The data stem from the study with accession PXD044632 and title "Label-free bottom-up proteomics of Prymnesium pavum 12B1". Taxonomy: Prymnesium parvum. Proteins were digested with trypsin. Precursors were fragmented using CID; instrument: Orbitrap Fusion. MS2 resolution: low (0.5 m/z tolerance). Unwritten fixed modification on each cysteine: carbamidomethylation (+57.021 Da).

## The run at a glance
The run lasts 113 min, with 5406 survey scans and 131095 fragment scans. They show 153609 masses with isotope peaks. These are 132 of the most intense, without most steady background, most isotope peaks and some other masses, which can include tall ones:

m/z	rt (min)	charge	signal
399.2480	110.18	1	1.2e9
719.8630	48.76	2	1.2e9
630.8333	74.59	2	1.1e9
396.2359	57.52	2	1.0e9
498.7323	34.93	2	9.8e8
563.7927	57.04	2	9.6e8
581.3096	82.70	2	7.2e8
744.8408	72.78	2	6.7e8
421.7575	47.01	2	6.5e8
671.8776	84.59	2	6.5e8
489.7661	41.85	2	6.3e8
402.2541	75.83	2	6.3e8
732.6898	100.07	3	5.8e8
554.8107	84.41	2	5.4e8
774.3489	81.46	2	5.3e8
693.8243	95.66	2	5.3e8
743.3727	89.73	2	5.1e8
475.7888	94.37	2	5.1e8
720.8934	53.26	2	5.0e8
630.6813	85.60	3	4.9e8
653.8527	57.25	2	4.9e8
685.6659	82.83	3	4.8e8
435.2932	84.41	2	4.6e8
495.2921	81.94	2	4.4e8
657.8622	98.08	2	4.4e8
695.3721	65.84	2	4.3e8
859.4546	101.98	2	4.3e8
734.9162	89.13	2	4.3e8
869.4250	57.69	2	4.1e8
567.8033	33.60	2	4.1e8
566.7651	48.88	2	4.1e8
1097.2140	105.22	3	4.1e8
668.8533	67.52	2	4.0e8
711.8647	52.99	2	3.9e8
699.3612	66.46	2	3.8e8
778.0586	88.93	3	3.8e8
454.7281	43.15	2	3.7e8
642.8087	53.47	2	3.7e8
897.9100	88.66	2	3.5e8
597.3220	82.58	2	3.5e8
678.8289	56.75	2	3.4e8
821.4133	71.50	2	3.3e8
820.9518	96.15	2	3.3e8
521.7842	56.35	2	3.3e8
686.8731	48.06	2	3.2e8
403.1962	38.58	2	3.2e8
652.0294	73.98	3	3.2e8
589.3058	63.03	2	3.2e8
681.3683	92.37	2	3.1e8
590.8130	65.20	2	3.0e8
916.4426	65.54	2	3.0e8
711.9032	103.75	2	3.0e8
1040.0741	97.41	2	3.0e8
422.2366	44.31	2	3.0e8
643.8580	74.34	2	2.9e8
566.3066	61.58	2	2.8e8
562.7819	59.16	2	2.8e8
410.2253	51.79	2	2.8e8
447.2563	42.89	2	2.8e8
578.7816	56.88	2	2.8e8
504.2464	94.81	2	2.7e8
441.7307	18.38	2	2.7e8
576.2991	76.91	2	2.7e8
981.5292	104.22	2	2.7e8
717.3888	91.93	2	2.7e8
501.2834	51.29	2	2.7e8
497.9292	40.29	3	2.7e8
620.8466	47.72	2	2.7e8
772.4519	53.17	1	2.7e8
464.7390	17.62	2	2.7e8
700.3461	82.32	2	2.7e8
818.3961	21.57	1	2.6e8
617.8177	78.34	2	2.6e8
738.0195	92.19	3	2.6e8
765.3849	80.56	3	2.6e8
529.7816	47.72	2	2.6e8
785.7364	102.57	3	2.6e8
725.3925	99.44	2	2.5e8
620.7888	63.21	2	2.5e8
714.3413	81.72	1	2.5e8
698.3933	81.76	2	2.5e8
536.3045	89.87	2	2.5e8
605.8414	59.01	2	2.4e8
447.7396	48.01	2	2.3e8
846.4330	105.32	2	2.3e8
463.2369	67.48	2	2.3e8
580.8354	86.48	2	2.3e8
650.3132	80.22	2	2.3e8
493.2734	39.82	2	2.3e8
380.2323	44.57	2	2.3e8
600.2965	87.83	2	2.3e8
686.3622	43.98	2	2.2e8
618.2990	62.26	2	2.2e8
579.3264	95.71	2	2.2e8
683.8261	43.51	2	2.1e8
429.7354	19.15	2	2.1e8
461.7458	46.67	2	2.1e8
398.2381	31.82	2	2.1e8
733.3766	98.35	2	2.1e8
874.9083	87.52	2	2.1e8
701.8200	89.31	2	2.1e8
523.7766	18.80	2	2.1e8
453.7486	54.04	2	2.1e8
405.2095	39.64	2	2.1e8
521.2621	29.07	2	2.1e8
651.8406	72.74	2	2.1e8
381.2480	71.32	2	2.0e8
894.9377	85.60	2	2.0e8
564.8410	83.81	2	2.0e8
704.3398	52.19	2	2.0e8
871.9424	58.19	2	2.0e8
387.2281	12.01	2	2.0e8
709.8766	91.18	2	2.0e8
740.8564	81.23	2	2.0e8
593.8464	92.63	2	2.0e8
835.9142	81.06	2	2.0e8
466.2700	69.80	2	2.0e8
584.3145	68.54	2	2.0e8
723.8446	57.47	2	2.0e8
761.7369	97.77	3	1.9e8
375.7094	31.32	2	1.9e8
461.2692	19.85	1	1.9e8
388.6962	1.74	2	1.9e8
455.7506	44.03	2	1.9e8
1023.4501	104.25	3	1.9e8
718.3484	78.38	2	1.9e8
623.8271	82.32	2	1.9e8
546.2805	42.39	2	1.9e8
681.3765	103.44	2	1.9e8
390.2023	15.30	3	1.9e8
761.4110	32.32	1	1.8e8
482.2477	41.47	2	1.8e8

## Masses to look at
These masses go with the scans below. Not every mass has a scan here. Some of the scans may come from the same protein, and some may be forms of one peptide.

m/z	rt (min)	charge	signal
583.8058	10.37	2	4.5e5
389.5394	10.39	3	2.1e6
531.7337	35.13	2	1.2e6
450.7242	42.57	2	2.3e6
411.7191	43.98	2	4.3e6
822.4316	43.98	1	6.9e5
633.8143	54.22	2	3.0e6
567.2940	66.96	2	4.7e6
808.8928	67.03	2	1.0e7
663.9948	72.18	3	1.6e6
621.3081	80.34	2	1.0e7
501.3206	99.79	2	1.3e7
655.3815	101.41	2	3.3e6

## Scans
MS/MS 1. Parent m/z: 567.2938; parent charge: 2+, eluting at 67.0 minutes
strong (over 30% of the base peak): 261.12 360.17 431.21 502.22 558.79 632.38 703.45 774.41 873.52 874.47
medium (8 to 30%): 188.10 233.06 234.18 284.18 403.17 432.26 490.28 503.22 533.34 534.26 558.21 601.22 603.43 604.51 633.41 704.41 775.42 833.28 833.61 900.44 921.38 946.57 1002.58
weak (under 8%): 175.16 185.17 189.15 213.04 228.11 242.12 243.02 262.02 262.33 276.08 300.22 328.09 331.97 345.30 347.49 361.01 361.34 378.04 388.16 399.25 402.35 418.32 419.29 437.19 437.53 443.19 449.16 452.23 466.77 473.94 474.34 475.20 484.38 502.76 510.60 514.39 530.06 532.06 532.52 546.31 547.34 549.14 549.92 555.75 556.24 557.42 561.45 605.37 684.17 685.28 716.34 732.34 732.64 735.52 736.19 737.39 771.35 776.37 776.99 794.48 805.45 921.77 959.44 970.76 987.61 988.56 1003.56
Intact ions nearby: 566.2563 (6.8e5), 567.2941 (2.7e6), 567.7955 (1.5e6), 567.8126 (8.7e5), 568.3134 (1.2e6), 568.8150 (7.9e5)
Sequence: MEVAAVDALSK
Posterior probability: 99%
Also possible: none close
Protein: Acyl-CoA dehydrogenase (AB1Y20_015224, A0AB34JW50)
Assignments: 234.18 -> y_2+ +SK | 418.32 -> y_4+ +AL | 533.34 -> y_5+ +D | 632.38 -> y_6+ +V | 703.45 -> y_7+ +A | 774.41 -> y_8+ +A | 873.52 -> y_9+ +V | 1002.58 -> y_10+ +E | 261.12 -> b_2+ +ME | 360.17 -> b_3+ +V | 431.21 -> b_4+ +A | 502.22 -> b_5+ +A | 601.22 -> b_6+ +V | 716.34 -> b_7+ +D | 900.44 -> b_9+ +AL | 987.61 -> b_10+ +S | 243.02 -> b_2-H2O+ | 233.06 -> a_2+ | 403.17 -> a_4+ | 558.21 -> p-H2O++ | 361.01 -> b_3+ isotope | 432.26 -> b_4+ isotope | 534.26 -> y_5+ isotope | 633.41 -> y_6+ isotope | 704.41 -> y_7+ isotope | 775.42 -> y_8+ isotope | 874.47 -> y_9+ isotope | 1003.56 -> y_10+ isotope

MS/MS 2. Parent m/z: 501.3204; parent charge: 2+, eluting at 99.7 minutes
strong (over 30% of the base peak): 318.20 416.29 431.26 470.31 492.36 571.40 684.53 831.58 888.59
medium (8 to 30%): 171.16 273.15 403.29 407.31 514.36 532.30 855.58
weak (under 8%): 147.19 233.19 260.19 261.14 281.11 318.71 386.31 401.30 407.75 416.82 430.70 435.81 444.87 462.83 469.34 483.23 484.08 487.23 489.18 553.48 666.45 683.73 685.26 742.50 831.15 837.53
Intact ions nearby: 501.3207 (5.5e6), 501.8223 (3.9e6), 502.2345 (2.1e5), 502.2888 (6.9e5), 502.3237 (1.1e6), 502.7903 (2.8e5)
Sequence: LGFLTPILK
Posterior probability: 99%
Also possible: none close
Protein: Acyl-CoA dehydrogenase (AB1Y20_015224, A0AB34JW50)
Assignments: 147.19 -> y_1+ +K | 260.19 -> y_2+ +L | 470.31 -> y_4+ +PI | 571.40 -> y_5+ +T | 684.53 -> y_6+ +L | 831.58 -> y_7+ +F | 416.29 -> y_7++ | 888.59 -> y_8+ +G | 171.16 -> b_2+ +LG | 318.20 -> b_3+ +F | 431.26 -> b_4+ +L | 532.30 -> b_5+ +T | 742.50 -> b_7+ +PI | 855.58 -> b_8+ +L | 407.31 -> y_7-H2O++ | 514.36 -> b_5-H2O+ | 837.53 -> b_8-H2O+ | 403.29 -> a_4+ | 492.36 -> p-H2O++

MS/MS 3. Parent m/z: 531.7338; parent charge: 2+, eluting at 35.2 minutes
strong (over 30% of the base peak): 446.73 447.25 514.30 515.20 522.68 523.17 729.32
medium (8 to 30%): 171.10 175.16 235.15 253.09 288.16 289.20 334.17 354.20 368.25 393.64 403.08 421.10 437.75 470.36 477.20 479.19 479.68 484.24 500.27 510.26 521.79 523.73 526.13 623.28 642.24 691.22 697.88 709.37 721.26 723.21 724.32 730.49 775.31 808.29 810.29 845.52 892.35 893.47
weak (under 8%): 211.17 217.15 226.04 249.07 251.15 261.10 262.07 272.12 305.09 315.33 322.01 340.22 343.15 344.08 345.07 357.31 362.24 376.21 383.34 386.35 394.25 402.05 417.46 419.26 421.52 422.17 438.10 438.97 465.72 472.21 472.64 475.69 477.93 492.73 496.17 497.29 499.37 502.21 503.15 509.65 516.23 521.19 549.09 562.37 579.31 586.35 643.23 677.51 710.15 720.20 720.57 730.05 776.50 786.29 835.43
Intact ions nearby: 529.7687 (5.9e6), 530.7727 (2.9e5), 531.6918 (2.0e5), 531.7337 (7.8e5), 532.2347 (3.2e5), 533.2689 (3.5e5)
Sequence: GLYSQCTPH
Posterior probability: 99%
Also possible: none close
Protein: Acyl-CoA dehydrogenase (AB1Y20_015224, A0AB34JW50)
Assignments: 253.09 -> y_2+ +PH | 354.20 -> y_3+ +T | 514.30 -> y_4+ +C | 642.24 -> y_5+ +Q | 729.32 -> y_6+ +S | 892.35 -> y_7+ +Y | 446.73 -> y_7++ | 171.10 -> b_2+ +GL | 334.17 -> b_3+ +Y | 421.10 -> b_4+ +S | 709.37 -> b_6+ +QC | 810.29 -> b_7+ +T | 235.15 -> y_2-H2O+ | 496.17 -> y_4-H2O+ | 691.22 -> b_6-H2O+ | 522.68 -> p-H2O++ | 515.20 -> y_4+ isotope | 643.23 -> y_5+ isotope | 893.47 -> y_7+ isotope

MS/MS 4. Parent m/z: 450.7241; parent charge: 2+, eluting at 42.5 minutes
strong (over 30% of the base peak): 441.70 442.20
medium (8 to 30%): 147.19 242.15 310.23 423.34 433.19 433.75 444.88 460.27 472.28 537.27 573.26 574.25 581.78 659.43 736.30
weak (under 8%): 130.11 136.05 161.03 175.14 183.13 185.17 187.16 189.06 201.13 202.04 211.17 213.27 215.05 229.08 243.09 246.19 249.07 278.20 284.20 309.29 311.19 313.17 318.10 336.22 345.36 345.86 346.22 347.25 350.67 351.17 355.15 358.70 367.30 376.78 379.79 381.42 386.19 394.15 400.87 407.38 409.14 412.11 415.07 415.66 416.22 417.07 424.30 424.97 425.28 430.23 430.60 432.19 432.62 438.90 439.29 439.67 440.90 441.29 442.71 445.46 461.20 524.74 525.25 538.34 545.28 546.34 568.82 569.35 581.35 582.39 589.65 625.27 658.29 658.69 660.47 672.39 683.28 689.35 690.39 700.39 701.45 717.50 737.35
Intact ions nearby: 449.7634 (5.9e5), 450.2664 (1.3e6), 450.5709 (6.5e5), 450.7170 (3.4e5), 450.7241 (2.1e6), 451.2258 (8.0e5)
Sequence: EAYNLYK
Posterior probability: 99%
Also possible: none close
Protein: Acyl-CoA dehydrogenase (AB1Y20_015224, A0AB34JW50)
Assignments: 147.19 -> y_1+ +K | 310.23 -> y_2+ +Y | 423.34 -> y_3+ +L | 537.27 -> y_4+ +N | 700.39 -> y_5+ +Y | 201.13 -> b_2+ +EA | 183.13 -> b_2-H2O+ | 346.22 -> b_3-H2O+ | 460.27 -> b_4-H2O+ | 573.26 -> b_5-H2O+ | 736.30 -> b_6-H2O+ | 441.70 -> p-H2O++ | 136.05 -> Imm-Y | 424.30 -> y_3+ isotope | 538.34 -> y_4+ isotope | 701.45 -> y_5+ isotope

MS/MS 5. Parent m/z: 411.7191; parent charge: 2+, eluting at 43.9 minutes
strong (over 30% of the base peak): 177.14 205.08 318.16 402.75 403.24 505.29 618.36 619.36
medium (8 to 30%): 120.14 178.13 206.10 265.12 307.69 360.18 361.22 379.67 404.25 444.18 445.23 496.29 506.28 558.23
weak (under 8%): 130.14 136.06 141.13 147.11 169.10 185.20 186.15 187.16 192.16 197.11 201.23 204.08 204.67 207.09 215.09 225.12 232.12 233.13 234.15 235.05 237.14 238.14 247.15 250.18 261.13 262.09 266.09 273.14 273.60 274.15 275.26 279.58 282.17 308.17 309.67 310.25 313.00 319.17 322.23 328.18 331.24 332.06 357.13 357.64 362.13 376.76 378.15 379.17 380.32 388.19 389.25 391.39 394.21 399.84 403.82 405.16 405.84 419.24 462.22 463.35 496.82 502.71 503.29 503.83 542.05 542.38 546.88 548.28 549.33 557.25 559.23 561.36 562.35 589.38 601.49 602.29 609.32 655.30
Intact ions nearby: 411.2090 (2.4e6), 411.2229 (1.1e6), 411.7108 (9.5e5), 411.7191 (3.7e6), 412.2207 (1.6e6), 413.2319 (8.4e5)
Sequence: GFLTEAGK
Posterior probability: 99%
Also possible: none close
Protein: Acyl-CoA dehydrogenase (AB1Y20_015224, A0AB34JW50)
Assignments: 147.11 -> y_1+ +K | 204.08 -> y_2+ +G | 275.26 -> y_3+ +A | 404.25 -> y_4+ +E | 505.29 -> y_5+ +T | 618.36 -> y_6+ +L | 205.08 -> b_2+ +GF | 318.16 -> b_3+ +L | 419.24 -> b_4+ +T | 548.28 -> b_5+ +E | 130.14 -> y_1-NH3+ | 177.14 -> a_2+ | 402.75 -> p-H2O++ | 120.14 -> Imm-F | 506.28 -> y_5+ isotope

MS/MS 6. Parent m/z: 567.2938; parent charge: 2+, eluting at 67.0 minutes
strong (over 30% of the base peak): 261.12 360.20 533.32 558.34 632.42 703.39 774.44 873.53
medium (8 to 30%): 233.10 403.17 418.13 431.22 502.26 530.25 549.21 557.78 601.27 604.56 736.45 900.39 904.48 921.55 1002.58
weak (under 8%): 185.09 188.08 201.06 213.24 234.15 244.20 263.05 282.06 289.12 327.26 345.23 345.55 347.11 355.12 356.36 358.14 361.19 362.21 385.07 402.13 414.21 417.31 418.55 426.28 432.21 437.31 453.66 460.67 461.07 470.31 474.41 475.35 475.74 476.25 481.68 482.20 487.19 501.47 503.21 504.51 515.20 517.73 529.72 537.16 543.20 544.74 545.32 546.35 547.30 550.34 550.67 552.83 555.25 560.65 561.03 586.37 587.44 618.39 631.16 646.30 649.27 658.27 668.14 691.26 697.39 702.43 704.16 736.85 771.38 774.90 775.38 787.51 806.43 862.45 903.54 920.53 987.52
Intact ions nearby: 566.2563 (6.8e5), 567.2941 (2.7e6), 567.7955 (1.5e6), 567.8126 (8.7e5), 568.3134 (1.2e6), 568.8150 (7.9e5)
The same precursor as scan 1 and at about the same time. Shared peaks include that scan's y_2+, y_4+, y_5+, y_6+, y_7+, y_8+, y_9+ and y_10+.
Sequence: MEVAAVDALSK
Posterior probability: 99%
Also possible: none close
Protein: Acyl-CoA dehydrogenase (AB1Y20_015224, A0AB34JW50)
Assignments: 234.15 -> y_2+ +SK | 418.13 -> y_4+ +AL | 533.32 -> y_5+ +D | 632.42 -> y_6+ +V | 703.39 -> y_7+ +A | 774.44 -> y_8+ +A | 873.53 -> y_9+ +V | 1002.58 -> y_10+ +E | 261.12 -> b_2+ +ME | 360.20 -> b_3+ +V | 431.22 -> b_4+ +A | 502.26 -> b_5+ +A | 601.27 -> b_6+ +V | 900.39 -> b_9+ +DAL | 987.52 -> b_10+ +S | 233.10 -> a_2+ | 403.17 -> a_4+ | 558.34 -> p-H2O++ | 361.19 -> b_3+ isotope | 432.21 -> b_4+ isotope | 503.21 -> b_5+ isotope

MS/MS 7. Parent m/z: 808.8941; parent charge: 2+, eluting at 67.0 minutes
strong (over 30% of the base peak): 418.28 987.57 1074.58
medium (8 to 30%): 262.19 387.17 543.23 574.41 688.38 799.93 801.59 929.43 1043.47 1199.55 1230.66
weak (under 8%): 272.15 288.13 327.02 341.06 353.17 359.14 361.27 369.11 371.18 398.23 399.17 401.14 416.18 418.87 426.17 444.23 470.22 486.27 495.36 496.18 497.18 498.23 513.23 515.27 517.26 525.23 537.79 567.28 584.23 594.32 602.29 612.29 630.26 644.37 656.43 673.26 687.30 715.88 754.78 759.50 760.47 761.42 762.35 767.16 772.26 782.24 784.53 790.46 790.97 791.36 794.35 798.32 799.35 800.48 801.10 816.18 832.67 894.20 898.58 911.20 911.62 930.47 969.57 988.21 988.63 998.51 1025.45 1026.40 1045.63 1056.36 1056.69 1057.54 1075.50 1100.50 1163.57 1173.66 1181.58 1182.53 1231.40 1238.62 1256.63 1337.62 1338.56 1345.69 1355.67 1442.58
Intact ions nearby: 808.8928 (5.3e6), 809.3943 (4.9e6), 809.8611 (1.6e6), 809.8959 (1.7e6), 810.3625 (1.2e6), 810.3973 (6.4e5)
Sequence: VGDDGVSGELNGVGVSR
Posterior probability: 99%
Also possible: none close
Protein: Acyl-CoA dehydrogenase (AB1Y20_015224, A0AB34JW50)
Assignments: 262.19 -> y_2+ +SR | 361.27 -> y_3+ +V | 418.28 -> y_4+ +G | 517.26 -> y_5+ +V | 574.41 -> y_6+ +G | 688.38 -> y_7+ +N | 801.59 -> y_8+ +L | 987.57 -> y_10+ +GE | 1074.58 -> y_11+ +S | 1173.66 -> y_12+ +V | 1230.66 -> y_13+ +G | 1345.69 -> y_14+ +D | 759.50 -> y_16++ +GD | 272.15 -> b_3+ +VGD | 387.17 -> b_4+ +D | 444.23 -> b_5+ +G | 543.23 -> b_6+ +V | 630.26 -> b_7+ +S | 687.30 -> b_8+ +G | 929.43 -> b_10+ +EL | 1043.47 -> b_11+ +N | 1199.55 -> b_13+ +GV | 1256.63 -> b_14+ +G | 1355.67 -> b_15+ +V | 784.53 -> y_8-NH3+ | 969.57 -> y_10-H2O+ | 1057.54 -> y_11-NH3+ | 426.17 -> b_5-H2O+ | 525.23 -> b_6-H2O+ | 612.29 -> b_7-H2O+ | 798.32 -> b_9-H2O+ | 1026.40 -> b_11-NH3+ | 1181.58 -> b_13-H2O+ | 1182.53 -> b_13-NH3+ | 1337.62 -> b_15-H2O+ | 515.27 -> a_6+ | 602.29 -> a_7+ | 799.93 -> p-H2O++ | 1075.50 -> y_11+ isotope

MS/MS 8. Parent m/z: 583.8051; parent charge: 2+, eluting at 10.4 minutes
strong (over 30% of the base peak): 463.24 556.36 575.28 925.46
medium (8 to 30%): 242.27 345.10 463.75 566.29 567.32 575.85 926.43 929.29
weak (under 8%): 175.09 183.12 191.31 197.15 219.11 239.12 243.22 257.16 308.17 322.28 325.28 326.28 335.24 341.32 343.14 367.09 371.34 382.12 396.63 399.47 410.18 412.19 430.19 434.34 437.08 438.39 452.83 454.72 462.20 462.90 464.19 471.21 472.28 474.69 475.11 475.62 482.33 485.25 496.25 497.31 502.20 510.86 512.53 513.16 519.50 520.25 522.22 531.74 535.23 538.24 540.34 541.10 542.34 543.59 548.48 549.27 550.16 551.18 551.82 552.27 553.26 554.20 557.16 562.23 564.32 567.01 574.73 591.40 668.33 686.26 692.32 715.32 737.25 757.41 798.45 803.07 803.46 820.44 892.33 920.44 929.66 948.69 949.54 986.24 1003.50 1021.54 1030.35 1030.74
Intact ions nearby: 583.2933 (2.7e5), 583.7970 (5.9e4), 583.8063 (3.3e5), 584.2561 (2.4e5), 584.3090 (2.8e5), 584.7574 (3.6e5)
Sequence: LKPINEHCR
Posterior probability: 95%
Also possible: none close
Protein: Acyl-CoA dehydrogenase (AB1Y20_015224, A0AB34JW50)
Assignments: 335.24 -> y_2+ +CR | 472.28 -> y_3+ +H | 715.32 -> y_5+ +NE | 925.46 -> y_7+ +PI | 463.24 -> y_7++ | 242.27 -> b_2+ +LK | 566.29 -> b_5+ +PIN | 548.48 -> b_5-H2O+ | 549.27 -> b_5-NH3+ | 926.43 -> y_7+ isotope

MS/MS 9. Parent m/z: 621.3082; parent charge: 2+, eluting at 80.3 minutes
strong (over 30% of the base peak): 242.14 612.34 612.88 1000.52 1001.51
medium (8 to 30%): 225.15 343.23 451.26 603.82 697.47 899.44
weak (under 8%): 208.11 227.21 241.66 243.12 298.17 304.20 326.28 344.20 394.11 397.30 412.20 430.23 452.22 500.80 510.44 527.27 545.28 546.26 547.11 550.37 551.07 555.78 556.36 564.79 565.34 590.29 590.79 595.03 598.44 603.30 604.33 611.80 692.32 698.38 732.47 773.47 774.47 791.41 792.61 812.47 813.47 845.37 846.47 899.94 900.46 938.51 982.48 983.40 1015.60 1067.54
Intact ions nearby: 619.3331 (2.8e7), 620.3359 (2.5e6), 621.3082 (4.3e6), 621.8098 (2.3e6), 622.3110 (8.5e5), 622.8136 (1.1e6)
Sequence: IQTSDFVFER
Posterior probability: 99%
Also possible: none close
Protein: Acyl-CoA dehydrogenase (AB1Y20_015224, A0AB34JW50)
Assignments: 304.20 -> y_2+ +ER | 451.26 -> y_3+ +F | 550.37 -> y_4+ +V | 697.47 -> y_5+ +F | 812.47 -> y_6+ +D | 899.44 -> y_7+ +S | 1000.52 -> y_8+ +T | 564.79 -> y_9++ +Q | 242.14 -> b_2+ +IQ | 343.23 -> b_3+ +T | 545.28 -> b_5+ +SD | 692.32 -> b_6+ +F | 791.41 -> b_7+ +V | 938.51 -> b_8+ +F | 1067.54 -> b_9+ +E | 982.48 -> y_8-H2O+ | 555.78 -> y_9-H2O++ | 225.15 -> b_2-NH3+ | 326.28 -> b_3-NH3+ | 412.20 -> b_4-H2O+ | 773.47 -> b_7-H2O+ | 612.34 -> p-H2O++ | 452.22 -> y_3+ isotope | 546.26 -> b_5+ isotope | 698.38 -> y_5+ isotope | 813.47 -> y_6+ isotope | 983.40 -> y_8-H2O+ isotope | 1001.51 -> y_8+ isotope

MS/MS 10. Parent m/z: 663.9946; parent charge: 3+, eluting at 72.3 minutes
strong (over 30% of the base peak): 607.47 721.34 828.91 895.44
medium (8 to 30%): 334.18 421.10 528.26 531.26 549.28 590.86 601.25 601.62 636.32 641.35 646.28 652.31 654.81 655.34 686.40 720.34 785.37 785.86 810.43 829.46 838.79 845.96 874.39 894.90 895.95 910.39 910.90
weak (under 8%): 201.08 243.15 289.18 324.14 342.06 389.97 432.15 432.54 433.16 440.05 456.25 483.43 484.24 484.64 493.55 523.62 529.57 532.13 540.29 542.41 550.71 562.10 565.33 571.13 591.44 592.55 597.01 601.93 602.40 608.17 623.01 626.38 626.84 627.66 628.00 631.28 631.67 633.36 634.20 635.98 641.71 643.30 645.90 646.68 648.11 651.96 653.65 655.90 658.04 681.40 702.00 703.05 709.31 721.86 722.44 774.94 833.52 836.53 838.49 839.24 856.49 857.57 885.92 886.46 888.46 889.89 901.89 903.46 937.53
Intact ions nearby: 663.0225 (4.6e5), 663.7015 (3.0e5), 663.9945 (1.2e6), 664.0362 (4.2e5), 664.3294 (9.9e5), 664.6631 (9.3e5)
Against scan 3, this peptide measures about 927.51 Da heavier. The peaks in common include scan 3's b_3+, b_4+, b_6+ and b_7+. Moved by the same mass, divided by the ion's charge: scan 3's y_7++ to 910.39 (y_16++ here).
Sequence: GLYSQCTPHLLSSNSGLR
Posterior probability: 99%
Also possible: none close
Protein: Acyl-CoA dehydrogenase (AB1Y20_015224, A0AB34JW50)
Assignments: 633.36 -> y_6+ | 720.34 -> y_7+ +S | 833.52 -> y_8+ +L | 590.86 -> y_11++ +PHL | 641.35 -> y_12++ +T | 721.34 -> y_13++ +C | 785.37 -> y_14++ +Q | 828.91 -> y_15++ +S | 910.39 -> y_16++ +Y | 607.47 -> y_16+++ | 334.18 -> b_3+ +GLY | 421.10 -> b_4+ +S | 549.28 -> b_5+ +Q | 709.31 -> b_6+ +C | 810.43 -> b_7+ +T | 528.26 -> y_5-H2O+ | 531.26 -> b_5-H2O+ | 532.13 -> b_5-H2O+ isotope

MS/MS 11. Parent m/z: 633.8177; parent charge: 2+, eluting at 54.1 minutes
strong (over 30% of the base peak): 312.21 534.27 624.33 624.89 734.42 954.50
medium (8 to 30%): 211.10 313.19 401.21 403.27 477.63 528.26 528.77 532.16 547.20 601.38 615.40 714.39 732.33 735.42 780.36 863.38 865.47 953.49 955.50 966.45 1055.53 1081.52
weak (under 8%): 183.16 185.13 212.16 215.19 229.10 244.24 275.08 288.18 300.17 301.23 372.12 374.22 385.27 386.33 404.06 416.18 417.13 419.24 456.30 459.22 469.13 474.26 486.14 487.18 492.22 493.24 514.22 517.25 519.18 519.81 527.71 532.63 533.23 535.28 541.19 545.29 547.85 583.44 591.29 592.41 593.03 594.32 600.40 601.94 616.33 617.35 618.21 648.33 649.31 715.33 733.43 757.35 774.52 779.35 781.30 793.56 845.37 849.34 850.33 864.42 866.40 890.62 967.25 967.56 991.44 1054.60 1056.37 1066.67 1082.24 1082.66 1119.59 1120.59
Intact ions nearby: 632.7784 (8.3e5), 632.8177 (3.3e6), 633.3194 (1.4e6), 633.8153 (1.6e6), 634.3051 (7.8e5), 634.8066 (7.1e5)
Sequence: LADTMTVMQQK at M+1
Posterior probability: 90%
Also possible: none close
Protein: Acyl-CoA dehydrogenase (AB1Y20_015224, A0AB34JW50)
Assignments: 403.27 -> y_3+ +QQK | 534.27 -> y_4+ +M | 734.42 -> y_6+ +TV | 865.47 -> y_7+ +M | 966.45 -> y_8+ +T | 1081.52 -> y_9+ +D | 185.13 -> b_2+ +LA | 300.17 -> b_3+ +D | 401.21 -> b_4+ +T | 532.16 -> b_5+ +M | 732.33 -> b_7+ +TV | 863.38 -> b_8+ +M | 991.44 -> b_9+ +Q | 1119.59 -> b_10+ +Q | 385.27 -> y_3-H2O+ | 517.25 -> y_4-NH3+ | 514.22 -> b_5-H2O+ | 714.39 -> b_7-H2O+ | 845.37 -> b_8-H2O+ | 615.40 -> b_6-H2O+ or y_5-H2O+ | 624.33 -> p-H2O++ | 535.28 -> y_4+ isotope | 715.33 -> b_7-H2O+ isotope | 733.43 -> b_7+ isotope | 735.42 -> y_6+ isotope | 864.42 -> b_8+ isotope | 866.40 -> y_7+ isotope

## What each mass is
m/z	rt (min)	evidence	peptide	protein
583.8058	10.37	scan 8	LKPINEHCR	Acyl-CoA dehydrogenase (A0AB34JW50)
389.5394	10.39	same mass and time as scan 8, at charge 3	LKPINEHCR	Acyl-CoA dehydrogenase (A0AB34JW50)
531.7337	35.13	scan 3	GLYSQCTPH	Acyl-CoA dehydrogenase (A0AB34JW50)
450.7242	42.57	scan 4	EAYNLYK	Acyl-CoA dehydrogenase (A0AB34JW50)
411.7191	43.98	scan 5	GFLTEAGK	Acyl-CoA dehydrogenase (A0AB34JW50)
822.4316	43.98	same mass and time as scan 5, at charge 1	GFLTEAGK	Acyl-CoA dehydrogenase (A0AB34JW50)
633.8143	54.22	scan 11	LADTMTVMQQK at M+1	Acyl-CoA dehydrogenase (A0AB34JW50)
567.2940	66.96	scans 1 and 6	MEVAAVDALSK	Acyl-CoA dehydrogenase (A0AB34JW50)
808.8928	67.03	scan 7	VGDDGVSGELNGVGVSR	Acyl-CoA dehydrogenase (A0AB34JW50)
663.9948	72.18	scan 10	GLYSQCTPHLLSSNSGLR	Acyl-CoA dehydrogenase (A0AB34JW50)
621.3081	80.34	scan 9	IQTSDFVFER	Acyl-CoA dehydrogenase (A0AB34JW50)
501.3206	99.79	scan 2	LGFLTPILK	Acyl-CoA dehydrogenase (A0AB34JW50)
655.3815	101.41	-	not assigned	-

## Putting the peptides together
- Scans 1, 2, 3, 4, 5, 6, 7, 8, 9, 10 and 11: 10 peptides of Acyl-CoA dehydrogenase (AB1Y20_015224, A0AB34JW50). These scans cover residues 104-110, 260-276, 393-403, 416-432, 487-513, 567-577 and 591-600 of its 633 residues.